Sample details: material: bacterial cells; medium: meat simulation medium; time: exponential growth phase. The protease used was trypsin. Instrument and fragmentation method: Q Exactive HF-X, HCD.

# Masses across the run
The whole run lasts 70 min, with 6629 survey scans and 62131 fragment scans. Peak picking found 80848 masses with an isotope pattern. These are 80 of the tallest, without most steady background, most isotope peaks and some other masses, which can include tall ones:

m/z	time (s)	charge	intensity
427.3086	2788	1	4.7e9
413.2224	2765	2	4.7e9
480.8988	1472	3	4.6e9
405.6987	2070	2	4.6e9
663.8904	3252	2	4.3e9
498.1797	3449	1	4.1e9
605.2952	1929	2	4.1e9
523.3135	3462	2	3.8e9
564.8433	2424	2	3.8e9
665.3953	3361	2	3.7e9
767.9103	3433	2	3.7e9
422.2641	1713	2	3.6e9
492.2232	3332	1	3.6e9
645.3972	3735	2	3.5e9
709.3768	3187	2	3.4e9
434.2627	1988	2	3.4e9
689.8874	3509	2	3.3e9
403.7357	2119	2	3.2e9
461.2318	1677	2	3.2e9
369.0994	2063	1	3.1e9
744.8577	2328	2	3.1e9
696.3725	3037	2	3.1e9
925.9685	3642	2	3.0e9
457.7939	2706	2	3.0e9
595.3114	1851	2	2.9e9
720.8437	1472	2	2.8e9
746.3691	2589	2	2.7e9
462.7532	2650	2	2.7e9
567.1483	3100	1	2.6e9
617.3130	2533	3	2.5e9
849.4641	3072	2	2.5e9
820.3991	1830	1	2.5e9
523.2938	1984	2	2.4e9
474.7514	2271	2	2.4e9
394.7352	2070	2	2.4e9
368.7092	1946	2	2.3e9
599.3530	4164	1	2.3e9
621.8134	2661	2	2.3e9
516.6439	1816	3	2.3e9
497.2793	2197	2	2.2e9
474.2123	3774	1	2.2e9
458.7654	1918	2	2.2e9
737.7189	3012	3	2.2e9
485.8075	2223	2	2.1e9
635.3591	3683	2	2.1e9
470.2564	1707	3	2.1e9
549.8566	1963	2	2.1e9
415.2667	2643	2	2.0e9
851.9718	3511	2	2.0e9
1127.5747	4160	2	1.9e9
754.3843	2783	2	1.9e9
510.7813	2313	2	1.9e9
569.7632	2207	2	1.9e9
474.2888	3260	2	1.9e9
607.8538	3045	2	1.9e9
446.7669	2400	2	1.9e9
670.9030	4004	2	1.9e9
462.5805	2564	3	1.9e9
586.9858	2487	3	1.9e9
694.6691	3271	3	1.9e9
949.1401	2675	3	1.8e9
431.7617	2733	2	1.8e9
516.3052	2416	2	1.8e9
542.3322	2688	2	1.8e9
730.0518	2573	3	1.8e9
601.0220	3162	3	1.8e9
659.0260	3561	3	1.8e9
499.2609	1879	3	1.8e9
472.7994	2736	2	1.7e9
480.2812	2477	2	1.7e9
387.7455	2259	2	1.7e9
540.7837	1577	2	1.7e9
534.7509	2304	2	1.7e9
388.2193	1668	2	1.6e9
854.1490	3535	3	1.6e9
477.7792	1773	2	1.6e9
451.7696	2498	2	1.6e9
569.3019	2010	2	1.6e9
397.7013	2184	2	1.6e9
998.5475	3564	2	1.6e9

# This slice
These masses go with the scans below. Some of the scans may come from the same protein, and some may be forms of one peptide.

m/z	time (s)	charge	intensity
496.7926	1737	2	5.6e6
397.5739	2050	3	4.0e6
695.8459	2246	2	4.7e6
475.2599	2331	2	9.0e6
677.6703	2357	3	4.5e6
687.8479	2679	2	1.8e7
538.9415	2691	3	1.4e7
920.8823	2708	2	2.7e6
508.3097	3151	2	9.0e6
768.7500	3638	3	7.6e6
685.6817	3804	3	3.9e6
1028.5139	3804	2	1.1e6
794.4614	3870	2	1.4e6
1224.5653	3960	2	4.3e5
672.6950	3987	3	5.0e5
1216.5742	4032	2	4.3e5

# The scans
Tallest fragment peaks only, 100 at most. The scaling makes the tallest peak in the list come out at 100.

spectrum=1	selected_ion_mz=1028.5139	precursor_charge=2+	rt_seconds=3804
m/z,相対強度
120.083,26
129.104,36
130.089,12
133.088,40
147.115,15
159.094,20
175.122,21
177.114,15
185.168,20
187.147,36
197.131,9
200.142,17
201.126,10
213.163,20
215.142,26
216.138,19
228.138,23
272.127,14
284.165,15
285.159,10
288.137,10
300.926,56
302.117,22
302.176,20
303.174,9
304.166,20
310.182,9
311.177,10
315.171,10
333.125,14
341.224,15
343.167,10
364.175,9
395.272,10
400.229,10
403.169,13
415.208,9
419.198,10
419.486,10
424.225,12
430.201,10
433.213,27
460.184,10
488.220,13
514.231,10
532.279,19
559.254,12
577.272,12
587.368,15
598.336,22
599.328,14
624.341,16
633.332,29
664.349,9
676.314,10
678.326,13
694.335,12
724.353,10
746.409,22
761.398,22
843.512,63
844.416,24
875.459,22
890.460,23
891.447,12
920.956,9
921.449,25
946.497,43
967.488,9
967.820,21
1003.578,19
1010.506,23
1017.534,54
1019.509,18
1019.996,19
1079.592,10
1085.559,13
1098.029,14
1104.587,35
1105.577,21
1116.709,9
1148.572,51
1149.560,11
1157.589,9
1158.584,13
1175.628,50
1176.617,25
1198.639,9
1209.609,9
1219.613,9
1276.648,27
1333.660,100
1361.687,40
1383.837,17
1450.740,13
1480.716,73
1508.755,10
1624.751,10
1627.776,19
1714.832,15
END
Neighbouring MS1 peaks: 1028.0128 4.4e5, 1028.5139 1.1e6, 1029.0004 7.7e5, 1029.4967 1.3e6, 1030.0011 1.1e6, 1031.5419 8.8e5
Interpretation: TLSMNFWATIEHSLNYK at M+1 (98%)
Explained peaks:
| m/z | ion |
|---|---|
| 1148.572 | b_10-NH3 |
| 1175.628 | y_10 |
| 1361.687 | y_11 |
| 129.104 | y_1-H2O |
| 187.147 | a_2 |
| 1104.587 | y_9 |
| 433.213 | b_4 |
| 120.083 | immonium F |
| 215.142 | b_2 |
| 921.449 | y_15^2+i |
| 890.460 | y_7 |
| 761.398 | y_6 |
| 159.094 | immonium W |
| 302.176 | b_3 |
| 1019.509 | p-NH3^2 |
| 624.341 | y_5 |
| 284.165 | b_3-H2O |
| 147.115 | y_1 |
| 333.125 | internal-SMN |
| 1158.584 | y_10-NH3 |
| 424.225 | y_3 |
| 130.089 | y_1-NH3 |
| 694.335 | b_6 |
| 1508.755 | y_12 |
| 315.171 | internal-SLN |
| 676.314 | b_6-H2O |
| 197.131 | b_2-H2O |
| 1157.589 | y_10-H2O |
| 310.182 | y_2 |
| 920.956 | y_15^2 |
| 415.208 | b_4-H2O |

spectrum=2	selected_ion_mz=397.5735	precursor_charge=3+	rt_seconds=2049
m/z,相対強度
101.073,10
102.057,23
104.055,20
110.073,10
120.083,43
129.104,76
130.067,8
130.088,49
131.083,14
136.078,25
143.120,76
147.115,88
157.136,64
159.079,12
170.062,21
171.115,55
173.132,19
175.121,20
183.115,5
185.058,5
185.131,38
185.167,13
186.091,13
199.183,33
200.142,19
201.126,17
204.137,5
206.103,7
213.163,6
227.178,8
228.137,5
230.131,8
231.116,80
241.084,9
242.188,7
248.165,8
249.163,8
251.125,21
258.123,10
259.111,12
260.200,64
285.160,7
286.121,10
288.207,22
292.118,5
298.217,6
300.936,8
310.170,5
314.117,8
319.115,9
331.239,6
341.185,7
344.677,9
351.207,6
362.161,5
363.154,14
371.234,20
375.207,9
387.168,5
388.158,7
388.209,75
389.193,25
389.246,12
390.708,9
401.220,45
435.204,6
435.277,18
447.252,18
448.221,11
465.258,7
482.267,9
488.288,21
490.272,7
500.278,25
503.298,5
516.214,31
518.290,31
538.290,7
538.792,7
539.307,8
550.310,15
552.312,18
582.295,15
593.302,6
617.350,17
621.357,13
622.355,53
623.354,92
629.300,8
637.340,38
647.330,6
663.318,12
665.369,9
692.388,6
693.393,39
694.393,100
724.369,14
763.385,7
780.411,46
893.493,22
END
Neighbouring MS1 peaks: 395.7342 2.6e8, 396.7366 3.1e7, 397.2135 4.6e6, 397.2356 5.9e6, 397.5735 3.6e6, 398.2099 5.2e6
Interpretation: IAIIYNNNKK (99%)
Explained peaks:
| m/z | ion |
|---|---|
| 147.115 | y_1 |
| 129.104 | y_1-H2O |
| 157.136 | a_2 |
| 130.088 | y_1-NH3 |
| 780.411 | y_6 |
| 185.131 | b_2 |
| 136.078 | immonium Y |
| 893.493 | y_7 |
| 447.252 | y_7^2 |
| 617.350 | y_5 |
| 390.708 | y_6^2 |
| 539.307 | y_9^2 |
| 763.385 | y_6-NH3 |
| 298.217 | b_3 |
| 503.298 | y_4 |

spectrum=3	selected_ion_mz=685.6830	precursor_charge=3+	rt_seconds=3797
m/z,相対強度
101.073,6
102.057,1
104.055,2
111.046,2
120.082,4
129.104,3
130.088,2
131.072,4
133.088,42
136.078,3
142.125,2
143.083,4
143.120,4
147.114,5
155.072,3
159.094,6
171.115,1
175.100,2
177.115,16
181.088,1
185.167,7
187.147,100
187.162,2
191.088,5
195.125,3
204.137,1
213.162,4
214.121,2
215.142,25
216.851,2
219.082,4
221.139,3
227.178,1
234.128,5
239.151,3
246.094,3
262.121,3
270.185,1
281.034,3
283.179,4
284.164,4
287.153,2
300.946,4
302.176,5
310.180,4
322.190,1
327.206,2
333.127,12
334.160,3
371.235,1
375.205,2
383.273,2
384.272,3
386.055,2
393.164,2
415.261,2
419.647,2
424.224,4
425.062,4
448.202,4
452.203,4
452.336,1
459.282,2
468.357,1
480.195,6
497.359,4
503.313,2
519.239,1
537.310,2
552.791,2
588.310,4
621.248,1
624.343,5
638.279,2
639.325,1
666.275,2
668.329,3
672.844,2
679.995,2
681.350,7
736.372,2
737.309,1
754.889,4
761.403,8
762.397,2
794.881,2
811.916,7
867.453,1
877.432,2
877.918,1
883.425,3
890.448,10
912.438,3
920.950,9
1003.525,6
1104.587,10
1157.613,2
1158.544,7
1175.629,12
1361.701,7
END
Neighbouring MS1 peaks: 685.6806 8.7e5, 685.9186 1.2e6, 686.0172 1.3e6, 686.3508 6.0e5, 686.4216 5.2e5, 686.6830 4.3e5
Interpretation: TLSMNFWATIEHSLNYK (99%)
Explained peaks:
| m/z | ion |
|---|---|
| 187.147 | a_2 |
| 215.142 | b_2 |
| 1175.629 | y_10 |
| 333.127 | internal-SMN |
| 1104.587 | y_9 |
| 890.448 | y_7 |
| 920.950 | y_15^2 |
| 761.403 | y_6 |
| 1361.701 | y_11 |
| 681.350 | y_11^2 |
| 811.916 | y_13^2 |
| 159.094 | immonium W |
| 480.195 | internal-SMNF |
| 1003.525 | y_8 |
| 234.128 | internal-NF-CO |
| 302.176 | b_3 |
| 624.343 | y_5 |
| 191.088 | internal-SM-CO |
| 147.114 | y_1 |
| 588.310 | y_10^2 |
| 120.082 | immonium F |
| 219.082 | internal-SM |
| 310.180 | y_2 |
| 284.164 | b_3-H2O |
| 754.889 | y_12^2 |
| 424.224 | y_3 |
| 448.202 | internal-NFW |
| 136.078 | immonium Y |
| 262.121 | internal-NF |
| 129.104 | y_1-H2O |
| 246.094 | internal-MN |
| 912.438 | y_15-NH3^2 |
| 334.160 | internal-FW |
| 552.791 | y_9^2 |
| 104.055 | immonium M |
| 537.310 | y_4 |
| 393.164 | internal-MNF |
| 1157.613 | y_10-H2O |
| 877.432 | y_14^2 |
| 130.088 | y_1-NH3 |
| 672.844 | y_11-NH3^2 |
| 519.239 | internal-NFWA |
| 102.057 | immonium E |

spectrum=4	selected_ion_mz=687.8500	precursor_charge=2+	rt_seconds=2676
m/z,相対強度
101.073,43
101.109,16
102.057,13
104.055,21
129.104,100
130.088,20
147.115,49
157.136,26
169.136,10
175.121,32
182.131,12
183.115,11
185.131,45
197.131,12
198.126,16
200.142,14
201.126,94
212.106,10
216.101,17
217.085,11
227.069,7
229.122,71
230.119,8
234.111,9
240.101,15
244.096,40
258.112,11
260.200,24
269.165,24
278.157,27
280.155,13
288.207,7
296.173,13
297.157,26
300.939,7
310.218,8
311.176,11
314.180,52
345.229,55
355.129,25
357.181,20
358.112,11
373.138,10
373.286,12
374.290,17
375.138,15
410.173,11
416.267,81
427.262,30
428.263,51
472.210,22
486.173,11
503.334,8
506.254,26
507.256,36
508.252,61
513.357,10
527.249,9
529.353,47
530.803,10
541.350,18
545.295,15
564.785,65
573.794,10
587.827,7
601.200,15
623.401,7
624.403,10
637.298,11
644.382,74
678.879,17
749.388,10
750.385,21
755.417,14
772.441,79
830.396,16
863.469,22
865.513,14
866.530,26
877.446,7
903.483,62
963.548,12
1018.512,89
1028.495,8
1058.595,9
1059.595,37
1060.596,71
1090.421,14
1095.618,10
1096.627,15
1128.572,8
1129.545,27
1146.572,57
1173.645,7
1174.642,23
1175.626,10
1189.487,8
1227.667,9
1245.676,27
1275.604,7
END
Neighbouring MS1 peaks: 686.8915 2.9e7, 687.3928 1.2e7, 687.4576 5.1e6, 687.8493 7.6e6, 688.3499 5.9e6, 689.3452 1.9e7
Interpretation: VEQDMQDIAGLR (99%)
Explained peaks:
| m/z | ion |
|---|---|
| 201.126 | a_2 |
| 1018.512 | y_9 |
| 416.267 | y_4 |
| 772.441 | y_7 |
| 644.382 | y_6 |
| 229.122 | b_2 |
| 564.785 | y_10-H2O^2 |
| 903.483 | y_8 |
| 1146.572 | y_10 |
| 345.229 | y_3 |
| 314.180 | y_6-NH3^2 |
| 529.353 | y_5 |
| 101.073 | immonium Q |
| 175.121 | y_1 |
| 1129.545 | y_10-NH3 |
| 355.129 | internal-EQD-H2O |
| 472.210 | b_4 |
| 104.055 | immonium M |
| 357.181 | b_3 |
| 375.138 | internal-QDM |
| 755.417 | y_7-NH3 |
| 102.057 | immonium E |
| 373.138 | internal-EQD |
| 573.794 | y_10^2 |
| 1128.572 | y_10-H2O |
| 288.207 | y_2 |

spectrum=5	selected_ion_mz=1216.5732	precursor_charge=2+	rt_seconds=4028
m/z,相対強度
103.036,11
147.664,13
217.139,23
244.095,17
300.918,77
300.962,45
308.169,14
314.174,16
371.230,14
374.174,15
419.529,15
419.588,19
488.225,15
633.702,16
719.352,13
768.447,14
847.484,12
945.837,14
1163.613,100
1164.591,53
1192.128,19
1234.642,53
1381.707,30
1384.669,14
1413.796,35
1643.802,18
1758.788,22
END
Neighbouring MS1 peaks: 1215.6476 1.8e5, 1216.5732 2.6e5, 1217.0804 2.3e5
Interpretation: MIENWDDFFAPYTQAVDELK (90%)
Explained peaks:
| m/z | ion |
|---|---|
| 1163.613 | y_10 |
| 1234.642 | y_11 |
| 1381.707 | y_12 |
| 217.139 | a_2 |
| 1758.788 | y_15 |
| 1643.802 | y_14 |
| 244.095 | internal-EN |
| 488.225 | b_4 |
| 374.174 | b_3 |
| 371.230 | y_3-H2O |

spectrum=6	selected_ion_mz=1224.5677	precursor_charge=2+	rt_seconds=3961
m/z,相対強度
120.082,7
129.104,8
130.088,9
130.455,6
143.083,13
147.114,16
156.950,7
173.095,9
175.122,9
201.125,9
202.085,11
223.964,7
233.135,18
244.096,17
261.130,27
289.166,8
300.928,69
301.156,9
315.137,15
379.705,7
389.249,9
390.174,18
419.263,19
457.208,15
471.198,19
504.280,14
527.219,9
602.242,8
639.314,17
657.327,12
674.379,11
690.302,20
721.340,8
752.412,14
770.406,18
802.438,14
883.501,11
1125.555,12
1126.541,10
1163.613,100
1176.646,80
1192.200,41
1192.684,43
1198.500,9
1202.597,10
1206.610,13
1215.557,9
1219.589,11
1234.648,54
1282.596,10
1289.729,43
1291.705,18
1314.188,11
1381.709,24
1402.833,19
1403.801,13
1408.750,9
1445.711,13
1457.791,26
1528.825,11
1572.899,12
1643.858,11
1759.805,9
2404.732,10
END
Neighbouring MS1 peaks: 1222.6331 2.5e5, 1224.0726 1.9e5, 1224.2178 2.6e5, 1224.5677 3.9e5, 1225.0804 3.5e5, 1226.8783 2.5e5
Against scan 5, the neutral mass is about 15.99 Da heavier. The peaks in common include scan 5's y_10, y_11 and y_12.
Interpretation: M(+15.99)IENWDDFFAPYTQAVDELK (90%)
Explained peaks:
| m/z | ion |
|---|---|
| 1163.613 | y_10 |
| 1234.648 | y_11 |
| 261.130 | b_2 |
| 1381.709 | y_12 |
| 690.302 | b_5 |
| 233.135 | a_2 |
| 390.174 | b_3 |
| 147.114 | y_1 |
| 802.438 | y_7 |
| 674.379 | y_6 |
| 301.156 | internal-TQA |
| 389.249 | y_3 |
| 1215.557 | p-H2O^2 |
| 130.088 | y_1-NH3 |
| 129.104 | y_1-H2O |
| 120.082 | immonium F |

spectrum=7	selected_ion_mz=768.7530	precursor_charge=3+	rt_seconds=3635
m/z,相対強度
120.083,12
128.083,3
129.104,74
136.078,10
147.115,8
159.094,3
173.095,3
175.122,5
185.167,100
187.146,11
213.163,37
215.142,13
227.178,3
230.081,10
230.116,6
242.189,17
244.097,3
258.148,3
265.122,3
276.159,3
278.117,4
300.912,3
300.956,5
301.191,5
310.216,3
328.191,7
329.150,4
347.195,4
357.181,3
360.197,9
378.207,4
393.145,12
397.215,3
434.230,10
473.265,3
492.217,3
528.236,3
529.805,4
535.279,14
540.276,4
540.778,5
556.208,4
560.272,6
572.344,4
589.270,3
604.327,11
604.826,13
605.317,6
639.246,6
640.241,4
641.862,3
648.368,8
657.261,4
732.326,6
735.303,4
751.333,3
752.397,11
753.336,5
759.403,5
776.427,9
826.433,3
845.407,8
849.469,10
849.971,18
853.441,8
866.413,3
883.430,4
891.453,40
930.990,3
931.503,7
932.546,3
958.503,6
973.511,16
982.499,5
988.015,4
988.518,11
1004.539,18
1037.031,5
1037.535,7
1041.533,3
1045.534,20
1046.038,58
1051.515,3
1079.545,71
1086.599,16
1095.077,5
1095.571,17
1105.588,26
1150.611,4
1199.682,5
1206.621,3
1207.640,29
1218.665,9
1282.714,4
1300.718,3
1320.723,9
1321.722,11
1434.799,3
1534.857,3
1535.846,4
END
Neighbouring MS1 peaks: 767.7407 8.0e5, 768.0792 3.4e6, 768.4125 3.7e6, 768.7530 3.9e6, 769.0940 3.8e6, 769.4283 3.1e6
Interpretation: LKPATEEGFILTIDQLTSAEK (90%)
Explained peaks:
| m/z | ion |
|---|---|
| 129.104 | y_1-H2O |
| 891.453 | y_8 |
| 1105.588 | y_10 |
| 1004.539 | y_9 |
| 242.189 | b_2 |
| 1086.599 | b_10 |
| 973.511 | b_9 |
| 535.279 | y_5 |
| 120.083 | immonium F |
| 752.397 | b_7-NH3 |
| 434.230 | y_4 |
| 1218.665 | y_11 |
| 776.427 | y_7 |
| 648.368 | y_6 |
| 147.115 | y_1 |
| 759.403 | y_7-NH3 |
| 1199.682 | b_11 |
| 1535.846 | y_14 |
| 347.195 | y_3 |
| 1282.714 | b_12-H2O |
| 826.433 | b_8 |
| 276.159 | y_2 |
| 528.236 | internal-PATEE |
| 357.181 | internal-IDQ |
| 641.862 | b_12-H2O^2 |
| 258.148 | y_2-H2O |

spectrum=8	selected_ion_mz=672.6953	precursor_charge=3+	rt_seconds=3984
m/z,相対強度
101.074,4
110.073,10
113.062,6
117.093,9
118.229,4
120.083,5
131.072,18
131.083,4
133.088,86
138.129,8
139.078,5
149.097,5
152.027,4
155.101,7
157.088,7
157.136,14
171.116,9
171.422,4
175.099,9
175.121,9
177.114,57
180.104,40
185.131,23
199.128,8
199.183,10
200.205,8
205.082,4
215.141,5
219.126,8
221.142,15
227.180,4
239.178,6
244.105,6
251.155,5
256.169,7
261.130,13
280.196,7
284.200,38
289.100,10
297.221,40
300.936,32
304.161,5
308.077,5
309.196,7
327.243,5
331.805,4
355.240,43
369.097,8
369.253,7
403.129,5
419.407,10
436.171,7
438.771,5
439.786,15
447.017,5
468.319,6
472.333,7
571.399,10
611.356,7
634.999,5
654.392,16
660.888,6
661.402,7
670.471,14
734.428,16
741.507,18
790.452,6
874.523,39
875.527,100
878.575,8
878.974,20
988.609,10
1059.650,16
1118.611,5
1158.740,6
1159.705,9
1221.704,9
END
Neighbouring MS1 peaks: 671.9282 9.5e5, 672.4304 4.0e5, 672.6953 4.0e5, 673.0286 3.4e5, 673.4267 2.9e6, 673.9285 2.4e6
Interpretation: IM(+15.99)C(+57.02)QFVDDIHAVVALLR (90%)
Explained peaks:
| m/z | ion |
|---|---|
| 741.507 | y_7 |
| 734.428 | y_13^2 |
| 439.786 | y_8^2 |
| 670.471 | y_6 |
| 261.130 | b_2 |
| 110.073 | immonium H |
| 571.399 | y_5 |
| 175.121 | y_1 |
| 1221.704 | y_11 |
| 878.575 | y_8 |
| 611.356 | y_11^2 |
| 472.333 | y_4 |
| 660.888 | y_12^2 |
| 634.999 | y_16^3 |
| 120.083 | immonium F |
| 101.074 | immonium Q |

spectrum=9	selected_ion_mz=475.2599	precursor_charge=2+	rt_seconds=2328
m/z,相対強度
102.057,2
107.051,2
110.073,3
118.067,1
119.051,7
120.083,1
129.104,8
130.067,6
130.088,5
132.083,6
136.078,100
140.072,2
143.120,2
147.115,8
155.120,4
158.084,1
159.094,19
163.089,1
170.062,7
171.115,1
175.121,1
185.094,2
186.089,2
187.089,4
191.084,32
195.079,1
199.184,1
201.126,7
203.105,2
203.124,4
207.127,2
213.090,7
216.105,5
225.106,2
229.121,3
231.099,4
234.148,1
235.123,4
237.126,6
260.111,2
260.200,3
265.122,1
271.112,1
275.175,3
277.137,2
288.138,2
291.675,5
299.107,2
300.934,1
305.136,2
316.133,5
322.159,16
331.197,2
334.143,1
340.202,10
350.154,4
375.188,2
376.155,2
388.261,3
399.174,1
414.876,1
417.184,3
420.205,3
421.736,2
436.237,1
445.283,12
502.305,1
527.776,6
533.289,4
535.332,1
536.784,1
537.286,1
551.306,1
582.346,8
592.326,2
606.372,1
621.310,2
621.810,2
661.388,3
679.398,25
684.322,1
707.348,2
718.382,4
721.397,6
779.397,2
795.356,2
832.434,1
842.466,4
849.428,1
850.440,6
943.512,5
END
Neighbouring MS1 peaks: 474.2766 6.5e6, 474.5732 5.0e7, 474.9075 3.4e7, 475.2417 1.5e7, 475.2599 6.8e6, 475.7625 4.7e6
Interpretation: VEDAFIGAK (90%)
Explained peaks:
| m/z | ion |
|---|---|
| 147.115 | y_1 |
| 129.104 | y_1-H2O |
| 201.126 | a_2 |
| 850.440 | y_8 |
| 721.397 | y_7 |
| 130.088 | y_1-NH3 |
| 229.121 | b_2 |
| 275.175 | y_3 |
| 388.261 | y_4 |
| 102.057 | immonium E |
| 606.372 | y_6 |
| 832.434 | y_8-H2O |
| 120.083 | immonium F |
| 535.332 | y_5 |
Likely interfering peptide: YWETYPHGQLK, 3+, precursor 474.57. Ions: y_2 260.200, b_2 350.154, y_4 445.283, y_5 582.346, y_6 679.398, y_7 842.466, y_8 943.512

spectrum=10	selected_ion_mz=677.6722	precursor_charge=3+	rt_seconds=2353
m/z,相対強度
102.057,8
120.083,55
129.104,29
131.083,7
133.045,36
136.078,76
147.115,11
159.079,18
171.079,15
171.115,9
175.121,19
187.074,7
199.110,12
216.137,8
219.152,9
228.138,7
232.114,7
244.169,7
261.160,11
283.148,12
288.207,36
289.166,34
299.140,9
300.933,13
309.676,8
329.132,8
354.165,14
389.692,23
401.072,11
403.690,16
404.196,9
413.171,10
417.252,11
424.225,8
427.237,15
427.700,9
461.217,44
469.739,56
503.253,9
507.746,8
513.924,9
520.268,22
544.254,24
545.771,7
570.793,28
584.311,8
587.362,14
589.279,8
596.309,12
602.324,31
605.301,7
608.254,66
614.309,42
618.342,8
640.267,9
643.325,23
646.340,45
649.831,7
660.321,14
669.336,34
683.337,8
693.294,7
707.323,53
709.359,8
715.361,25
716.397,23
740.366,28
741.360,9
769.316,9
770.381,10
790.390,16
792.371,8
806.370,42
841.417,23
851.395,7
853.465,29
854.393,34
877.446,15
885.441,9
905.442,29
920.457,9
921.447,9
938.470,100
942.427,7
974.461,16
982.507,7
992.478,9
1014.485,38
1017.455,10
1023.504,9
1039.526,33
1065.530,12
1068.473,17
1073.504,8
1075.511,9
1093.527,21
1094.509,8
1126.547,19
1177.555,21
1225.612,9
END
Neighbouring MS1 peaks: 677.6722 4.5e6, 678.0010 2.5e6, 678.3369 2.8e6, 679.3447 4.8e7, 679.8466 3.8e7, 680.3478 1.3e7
Interpretation: FRGDGIC(+57.02)VSTPTGSTAYNK (90%)
Explained peaks:
| m/z | ion |
|---|---|
| 938.470 | y_9 |
| 136.078 | immonium Y |
| 469.739 | y_9^2 |
| 120.083 | immonium F |
| 646.340 | b_6 |
| 806.370 | b_7 |
| 133.045 | immonium C(cam) |
| 1039.526 | y_10 |
| 129.104 | y_1-H2O |
| 905.442 | b_8 |
| 740.366 | y_7 |
| 841.417 | y_8 |
| 520.268 | y_10^2 |
| 1093.527 | b_10 |
| 1126.547 | y_11 |
| 974.461 | b_9-H2O |
| 403.690 | b_7^2 |
| 877.446 | a_8 |
| 596.309 | y_5 |
| 1065.530 | a_10 |
| 261.160 | y_2 |
| 147.115 | y_1 |
| 992.478 | b_9 |
| 1225.612 | y_12 |
| 921.447 | y_9-NH3 |
| 1075.511 | b_10-H2O |
| 741.360 | y_14-NH3^2 |
| 920.457 | y_9-H2O |
| 618.342 | a_6 |
| 424.225 | y_3 |
| 683.337 | y_6 |
| 131.083 | y_2^2 |
Likely interfering peptide: TGESKVPEGEYFVM(+15.99)GDNR, 3+, precursor 677.65. Ions: b_2 159.079, y_1 175.121, y_2 289.166, y_3 404.196, y_4 461.217, b_5 503.253, b_6 602.324, y_5 608.254, y_6 707.323, y_7 854.393, b_9 885.441, b_10 1014.485, y_8 1017.455, b_11 1177.555

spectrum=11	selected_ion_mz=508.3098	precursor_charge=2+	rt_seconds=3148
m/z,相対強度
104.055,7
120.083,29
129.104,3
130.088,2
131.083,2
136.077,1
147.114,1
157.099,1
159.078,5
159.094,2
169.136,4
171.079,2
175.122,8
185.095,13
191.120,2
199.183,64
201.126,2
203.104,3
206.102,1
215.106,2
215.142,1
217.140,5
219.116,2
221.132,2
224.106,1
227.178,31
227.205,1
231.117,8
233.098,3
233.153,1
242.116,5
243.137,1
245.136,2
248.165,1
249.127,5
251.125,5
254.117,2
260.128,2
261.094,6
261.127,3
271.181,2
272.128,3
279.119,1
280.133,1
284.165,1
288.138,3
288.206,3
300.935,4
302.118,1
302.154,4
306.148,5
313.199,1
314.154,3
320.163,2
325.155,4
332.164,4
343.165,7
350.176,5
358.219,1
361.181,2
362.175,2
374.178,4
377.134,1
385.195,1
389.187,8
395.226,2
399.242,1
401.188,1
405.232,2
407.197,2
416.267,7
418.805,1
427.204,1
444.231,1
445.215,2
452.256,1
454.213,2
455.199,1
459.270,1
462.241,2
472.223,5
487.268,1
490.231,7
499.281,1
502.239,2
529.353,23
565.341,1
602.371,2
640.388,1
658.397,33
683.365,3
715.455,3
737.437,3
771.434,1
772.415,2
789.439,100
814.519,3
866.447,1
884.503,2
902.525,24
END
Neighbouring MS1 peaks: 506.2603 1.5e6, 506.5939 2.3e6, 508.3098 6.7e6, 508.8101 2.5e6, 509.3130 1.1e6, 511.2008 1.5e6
Interpretation: ILMEIQIR (99%)
Explained peaks:
| m/z | ion |
|---|---|
| 789.439 | y_6 |
| 199.183 | a_2 |
| 658.397 | y_5 |
| 227.178 | b_2 |
| 902.525 | y_7 |
| 529.353 | y_4 |
| 175.122 | y_1 |
| 104.055 | immonium M |
| 416.267 | y_3 |
| 261.094 | internal-ME |
| 217.140 | internal-LM-CO |
| 374.178 | internal-LME |
| 233.098 | internal-ME-CO |
| 288.206 | y_2 |
| 245.136 | internal-LM |
| 395.226 | y_6^2 |
| 772.415 | y_6-NH3 |
| 271.181 | y_2-NH3 |
| 502.239 | internal-MEIQ |
| 358.219 | b_3 |
| 640.388 | y_5-H2O |
| 487.268 | b_4 |
| 399.242 | y_3-NH3 |
| 771.434 | y_6-H2O |
| 215.142 | internal-EI-CO |
| 459.270 | a_4 |
| 243.137 | internal-EI |

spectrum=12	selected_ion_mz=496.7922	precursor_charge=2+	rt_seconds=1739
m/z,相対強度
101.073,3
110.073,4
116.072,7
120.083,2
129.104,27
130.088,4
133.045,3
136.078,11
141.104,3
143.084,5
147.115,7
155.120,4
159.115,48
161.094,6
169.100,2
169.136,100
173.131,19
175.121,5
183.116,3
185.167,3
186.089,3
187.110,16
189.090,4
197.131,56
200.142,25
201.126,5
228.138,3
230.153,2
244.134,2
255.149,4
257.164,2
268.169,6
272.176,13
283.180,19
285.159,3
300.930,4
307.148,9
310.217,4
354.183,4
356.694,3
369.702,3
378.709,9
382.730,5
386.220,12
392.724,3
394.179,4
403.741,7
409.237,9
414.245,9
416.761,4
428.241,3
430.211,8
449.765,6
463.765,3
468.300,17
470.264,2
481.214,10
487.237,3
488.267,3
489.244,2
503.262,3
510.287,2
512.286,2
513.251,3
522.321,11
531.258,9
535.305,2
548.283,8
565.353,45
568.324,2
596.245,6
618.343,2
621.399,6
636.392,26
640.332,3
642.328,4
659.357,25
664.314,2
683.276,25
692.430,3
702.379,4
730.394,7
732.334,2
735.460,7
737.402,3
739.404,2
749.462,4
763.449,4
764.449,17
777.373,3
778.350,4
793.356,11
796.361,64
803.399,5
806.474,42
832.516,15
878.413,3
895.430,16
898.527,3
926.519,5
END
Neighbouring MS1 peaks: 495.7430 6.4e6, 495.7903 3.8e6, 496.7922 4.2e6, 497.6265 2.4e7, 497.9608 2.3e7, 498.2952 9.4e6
Interpretation: SVGGAVIHPR (99%)
Explained peaks:
| m/z | ion |
|---|---|
| 159.115 | a_2 |
| 806.474 | y_8 |
| 187.110 | b_2 |
| 272.176 | y_2 |
| 522.321 | y_4 |
| 409.237 | y_3 |
| 403.741 | y_8^2 |
| 175.121 | y_1 |
| 110.073 | immonium H |
| 255.149 | y_2-NH3 |
| 354.183 | b_5-H2O |
| 692.430 | y_6 |
| 169.100 | b_2-H2O |
| 244.134 | b_3 |
Likely interfering peptide: RSGETKPVAPPVPR, 3+, precursor 497.63. Ions: b_4 430.211, y_4 468.300, b_5 531.258, y_5 565.353, y_6 636.392, b_6 659.357, y_7 735.460, y_8 832.516, b_9 926.519

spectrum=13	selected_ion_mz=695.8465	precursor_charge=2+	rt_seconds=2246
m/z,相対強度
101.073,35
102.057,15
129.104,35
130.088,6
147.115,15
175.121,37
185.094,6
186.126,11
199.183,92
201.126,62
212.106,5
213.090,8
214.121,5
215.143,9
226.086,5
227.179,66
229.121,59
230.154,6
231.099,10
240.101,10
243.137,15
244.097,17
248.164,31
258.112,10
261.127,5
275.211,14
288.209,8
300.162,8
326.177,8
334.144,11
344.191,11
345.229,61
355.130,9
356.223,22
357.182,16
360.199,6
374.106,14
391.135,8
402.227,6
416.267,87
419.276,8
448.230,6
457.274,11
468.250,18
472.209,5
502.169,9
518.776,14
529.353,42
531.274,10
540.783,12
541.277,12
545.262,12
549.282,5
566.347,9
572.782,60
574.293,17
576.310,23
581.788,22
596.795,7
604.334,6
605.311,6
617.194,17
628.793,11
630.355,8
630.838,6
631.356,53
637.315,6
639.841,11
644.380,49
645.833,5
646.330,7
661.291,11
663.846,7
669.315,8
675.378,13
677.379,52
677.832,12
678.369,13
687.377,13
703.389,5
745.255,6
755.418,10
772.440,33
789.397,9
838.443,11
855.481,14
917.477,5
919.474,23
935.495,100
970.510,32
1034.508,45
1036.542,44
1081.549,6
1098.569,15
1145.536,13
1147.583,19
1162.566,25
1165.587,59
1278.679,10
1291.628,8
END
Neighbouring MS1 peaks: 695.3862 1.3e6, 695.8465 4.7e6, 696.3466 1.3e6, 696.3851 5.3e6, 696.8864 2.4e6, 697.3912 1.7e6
Against scan 4, this peptide measures about 15.99 Da heavier. Recurring here: scan 4's b_4, y_1, y_2, y_3, y_4, y_5, y_6 and y_7. Shifted by that mass, divided by the ion's charge: that scan's y_8 to 919.474, y_9 to 1034.508, y_10 to 1162.566, y_10^2 to 581.788.
Interpretation: VEQDM(+15.99)QDIAGLR (99%)
Explained peaks:
| m/z | ion |
|---|---|
| 416.267 | y_4 |
| 201.126 | a_2 |
| 345.229 | y_3 |
| 572.782 | y_10-H2O^2 |
| 229.121 | b_2 |
| 644.380 | y_6 |
| 1034.508 | y_9 |
| 529.353 | y_5 |
| 175.121 | y_1 |
| 101.073 | immonium Q |
| 772.440 | y_7 |
| 970.510 | y_9-CH4SO |
| 1162.566 | y_10 |
| 919.474 | y_8 |
| 581.788 | y_10^2 |
| 357.182 | b_3 |
| 1098.569 | y_10-CH4SO |
| 102.057 | immonium E |
| 855.481 | y_8-CH4SO |
| 1145.536 | y_10-NH3 |
| 755.418 | y_7-NH3 |
| 300.162 | internal-DIA |
| 391.135 | internal-QDM(+15.99) |
| 288.209 | y_2 |
| 663.846 | p-CH4SO^2 |
| 472.209 | b_4 |
Likely interfering peptide: ILETPYVGEDKK, 2+, precursor 696.38. Ions: y_1 147.115, b_2 227.179, y_2 275.211, b_3 356.223, b_4 457.274, y_5 576.310, y_6 675.378, y_7 838.443, y_8 935.495, y_9 1036.542, y_10 1165.587, y_11 1278.679

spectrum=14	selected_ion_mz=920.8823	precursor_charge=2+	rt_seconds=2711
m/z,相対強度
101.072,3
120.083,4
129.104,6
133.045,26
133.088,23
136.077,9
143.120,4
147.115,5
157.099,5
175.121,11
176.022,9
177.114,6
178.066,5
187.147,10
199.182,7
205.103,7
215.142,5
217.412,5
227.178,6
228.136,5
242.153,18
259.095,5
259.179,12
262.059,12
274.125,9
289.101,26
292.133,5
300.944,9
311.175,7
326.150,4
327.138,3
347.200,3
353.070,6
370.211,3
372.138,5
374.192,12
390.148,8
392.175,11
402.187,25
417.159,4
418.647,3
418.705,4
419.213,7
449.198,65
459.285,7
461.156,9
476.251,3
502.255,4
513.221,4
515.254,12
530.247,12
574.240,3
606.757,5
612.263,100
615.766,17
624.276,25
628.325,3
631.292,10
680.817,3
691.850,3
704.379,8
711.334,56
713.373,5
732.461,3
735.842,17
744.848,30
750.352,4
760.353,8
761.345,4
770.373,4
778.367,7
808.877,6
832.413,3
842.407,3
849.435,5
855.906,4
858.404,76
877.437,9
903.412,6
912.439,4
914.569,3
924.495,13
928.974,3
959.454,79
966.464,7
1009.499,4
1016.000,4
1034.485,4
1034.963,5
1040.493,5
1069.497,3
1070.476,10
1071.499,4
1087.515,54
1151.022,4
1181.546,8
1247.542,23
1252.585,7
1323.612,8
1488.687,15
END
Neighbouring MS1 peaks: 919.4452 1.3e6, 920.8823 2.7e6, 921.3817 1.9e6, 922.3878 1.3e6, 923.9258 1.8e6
Interpretation: unassigned

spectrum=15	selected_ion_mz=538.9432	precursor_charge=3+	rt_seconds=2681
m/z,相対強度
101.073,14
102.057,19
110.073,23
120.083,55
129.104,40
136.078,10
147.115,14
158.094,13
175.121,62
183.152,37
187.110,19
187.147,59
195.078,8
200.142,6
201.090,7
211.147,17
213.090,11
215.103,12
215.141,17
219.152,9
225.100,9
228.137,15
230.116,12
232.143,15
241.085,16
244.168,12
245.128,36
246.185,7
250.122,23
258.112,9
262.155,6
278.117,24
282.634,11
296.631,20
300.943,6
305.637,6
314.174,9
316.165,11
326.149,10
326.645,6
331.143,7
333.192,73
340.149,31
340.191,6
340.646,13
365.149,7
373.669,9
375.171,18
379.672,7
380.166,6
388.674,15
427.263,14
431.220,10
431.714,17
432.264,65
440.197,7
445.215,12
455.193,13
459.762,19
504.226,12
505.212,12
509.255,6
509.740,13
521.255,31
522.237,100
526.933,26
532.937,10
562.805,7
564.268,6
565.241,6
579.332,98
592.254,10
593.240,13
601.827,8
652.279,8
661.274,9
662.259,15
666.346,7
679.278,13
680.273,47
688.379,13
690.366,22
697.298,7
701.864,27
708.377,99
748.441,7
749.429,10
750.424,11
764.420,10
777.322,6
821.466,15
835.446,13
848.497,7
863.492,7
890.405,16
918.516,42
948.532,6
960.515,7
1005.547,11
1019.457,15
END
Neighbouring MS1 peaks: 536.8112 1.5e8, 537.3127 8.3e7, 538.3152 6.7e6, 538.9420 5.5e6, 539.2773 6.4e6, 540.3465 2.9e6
Interpretation: QESQHSPIEFVTGR (99%)
Explained peaks:
| m/z | ion |
|---|---|
| 708.377 | y_6 |
| 579.332 | y_5 |
| 333.192 | y_3 |
| 432.264 | y_4 |
| 175.121 | y_1 |
| 120.083 | immonium F |
| 680.273 | b_6-NH3 |
| 918.516 | y_8 |
| 183.152 | internal-PI-CO |
| 340.149 | b_6-H2O^2 |
| 110.073 | immonium H |
| 690.366 | y_6-H2O |
| 296.631 | b_5-H2O^2 |
| 459.762 | y_8^2 |
| 102.057 | immonium E |
| 211.147 | internal-PI |
| 890.405 | b_8-NH3 |
| 241.085 | b_2-NH3 |
| 1019.457 | b_9-NH3 |
| 232.143 | y_2 |
| 821.466 | y_7 |
| 388.674 | b_7-H2O^2 |
| 101.073 | a_1 |
| 158.094 | y_1-NH3 |
| 593.240 | b_5-NH3 |
| 509.740 | b_9-H2O^2 |
| 455.193 | b_4-H2O |
| 230.116 | a_2 |
| 445.215 | b_8-H2O^2 |
| 1005.547 | y_9 |
| 316.165 | y_3-NH3 |
| 532.937 | p-H2O^3 |
| 592.254 | b_5-H2O |
| 225.100 | internal-HS |
| 258.112 | b_2 |
| 562.805 | y_10-H2O^2 |
| 697.298 | b_6 |
| 440.197 | internal-SQHS |
| 340.191 | internal-PIE |
| 305.637 | b_5^2 |
| 777.322 | b_7-NH3 |

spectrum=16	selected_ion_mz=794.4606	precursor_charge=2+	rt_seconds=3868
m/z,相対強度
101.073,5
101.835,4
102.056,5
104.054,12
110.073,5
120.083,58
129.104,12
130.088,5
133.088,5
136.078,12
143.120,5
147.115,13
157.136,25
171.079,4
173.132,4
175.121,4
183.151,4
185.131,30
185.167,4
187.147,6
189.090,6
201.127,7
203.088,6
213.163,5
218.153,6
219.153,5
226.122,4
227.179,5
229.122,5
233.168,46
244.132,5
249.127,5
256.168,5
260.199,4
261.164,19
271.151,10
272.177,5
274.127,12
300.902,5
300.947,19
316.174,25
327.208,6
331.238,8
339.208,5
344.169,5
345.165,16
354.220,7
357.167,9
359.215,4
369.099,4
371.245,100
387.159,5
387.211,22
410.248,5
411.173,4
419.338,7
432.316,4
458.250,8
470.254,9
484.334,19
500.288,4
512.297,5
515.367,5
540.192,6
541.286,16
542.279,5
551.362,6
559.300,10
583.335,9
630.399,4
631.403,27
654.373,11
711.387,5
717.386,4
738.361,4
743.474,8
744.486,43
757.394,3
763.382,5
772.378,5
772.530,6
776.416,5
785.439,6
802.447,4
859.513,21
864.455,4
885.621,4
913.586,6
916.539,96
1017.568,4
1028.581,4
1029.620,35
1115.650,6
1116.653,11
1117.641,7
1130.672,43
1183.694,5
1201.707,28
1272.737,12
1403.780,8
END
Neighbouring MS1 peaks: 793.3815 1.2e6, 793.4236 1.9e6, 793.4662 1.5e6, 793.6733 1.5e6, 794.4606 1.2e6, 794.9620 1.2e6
Interpretation: ALC(+57.02)LKNRLTLEEK (35%)
Explained peaks:
| m/z | ion |
|---|---|
| 1130.672 | y_9 |
| 185.131 | b_2 |
| 157.136 | a_2 |
| 345.165 | b_3 |
| 147.115 | y_1 |
| 129.104 | y_1-H2O |
| 1403.780 | y_11 |
| 458.250 | b_4 |
| 130.088 | y_1-NH3 |
| 102.056 | immonium E |

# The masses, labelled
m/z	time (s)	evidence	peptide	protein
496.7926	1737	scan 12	SVGGAVIHPR	nadK
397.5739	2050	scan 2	IAIIYNNNKK	nadK
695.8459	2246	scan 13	VEQDM(+15.99)QDIAGLR	GTP pyrophosphokinase family protein (A0AAW9K8B3)
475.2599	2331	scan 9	VEDAFIGAK	nadK
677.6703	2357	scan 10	FRGDGIC(+57.02)VSTPTGSTAYNK	nadK
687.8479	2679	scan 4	VEQDMQDIAGLR	GTP pyrophosphokinase family protein (A0AAW9K8B3)
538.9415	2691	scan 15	QESQHSPIEFVTGR	GTP pyrophosphokinase family protein (A0AAW9K8B3)
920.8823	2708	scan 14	no label	-
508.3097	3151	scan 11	ILMEIQIR	GTP pyrophosphokinase family protein (A0AAW9K8B3)
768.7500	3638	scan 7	LKPATEEGFILTIDQLTSAEK	nadK
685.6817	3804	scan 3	TLSMNFWATIEHSLNYK	GTP pyrophosphokinase family protein (A0AAW9K8B3)
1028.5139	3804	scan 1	TLSMNFWATIEHSLNYK at M+1	GTP pyrophosphokinase family protein (A0AAW9K8B3)
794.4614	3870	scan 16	ALC(+57.02)LKNRLTLEEK (only a guess)	a variant or close relative of nadK, if the peptide is right
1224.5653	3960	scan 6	M(+15.99)IENWDDFFAPYTQAVDELK	GTP pyrophosphokinase family protein (A0AAW9K8B3)
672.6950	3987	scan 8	IM(+15.99)C(+57.02)QFVDDIHAVVALLR	GTP pyrophosphokinase family protein (A0AAW9K8B3)
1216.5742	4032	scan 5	MIENWDDFFAPYTQAVDELK	GTP pyrophosphokinase family protein (A0AAW9K8B3)

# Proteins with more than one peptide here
- Scans 1, 3, 4, 5, 6, 8, 11, 13 and 15: 6 peptides of GTP pyrophosphokinase family protein (RAK27_07550, A0AAW9K8B3). These scans cover residues 1-20, 32-45, 66-94 and 136-160 of its 217 residues.
- Scans 2, 7, 9, 10 and 12: 5 peptides of NAD kinase (nadK, A0AAW9K489). These scans cover residues 3-12, 147-175, 209-229 and 257-265 of its 270 residues. Scan 16 may belong here too.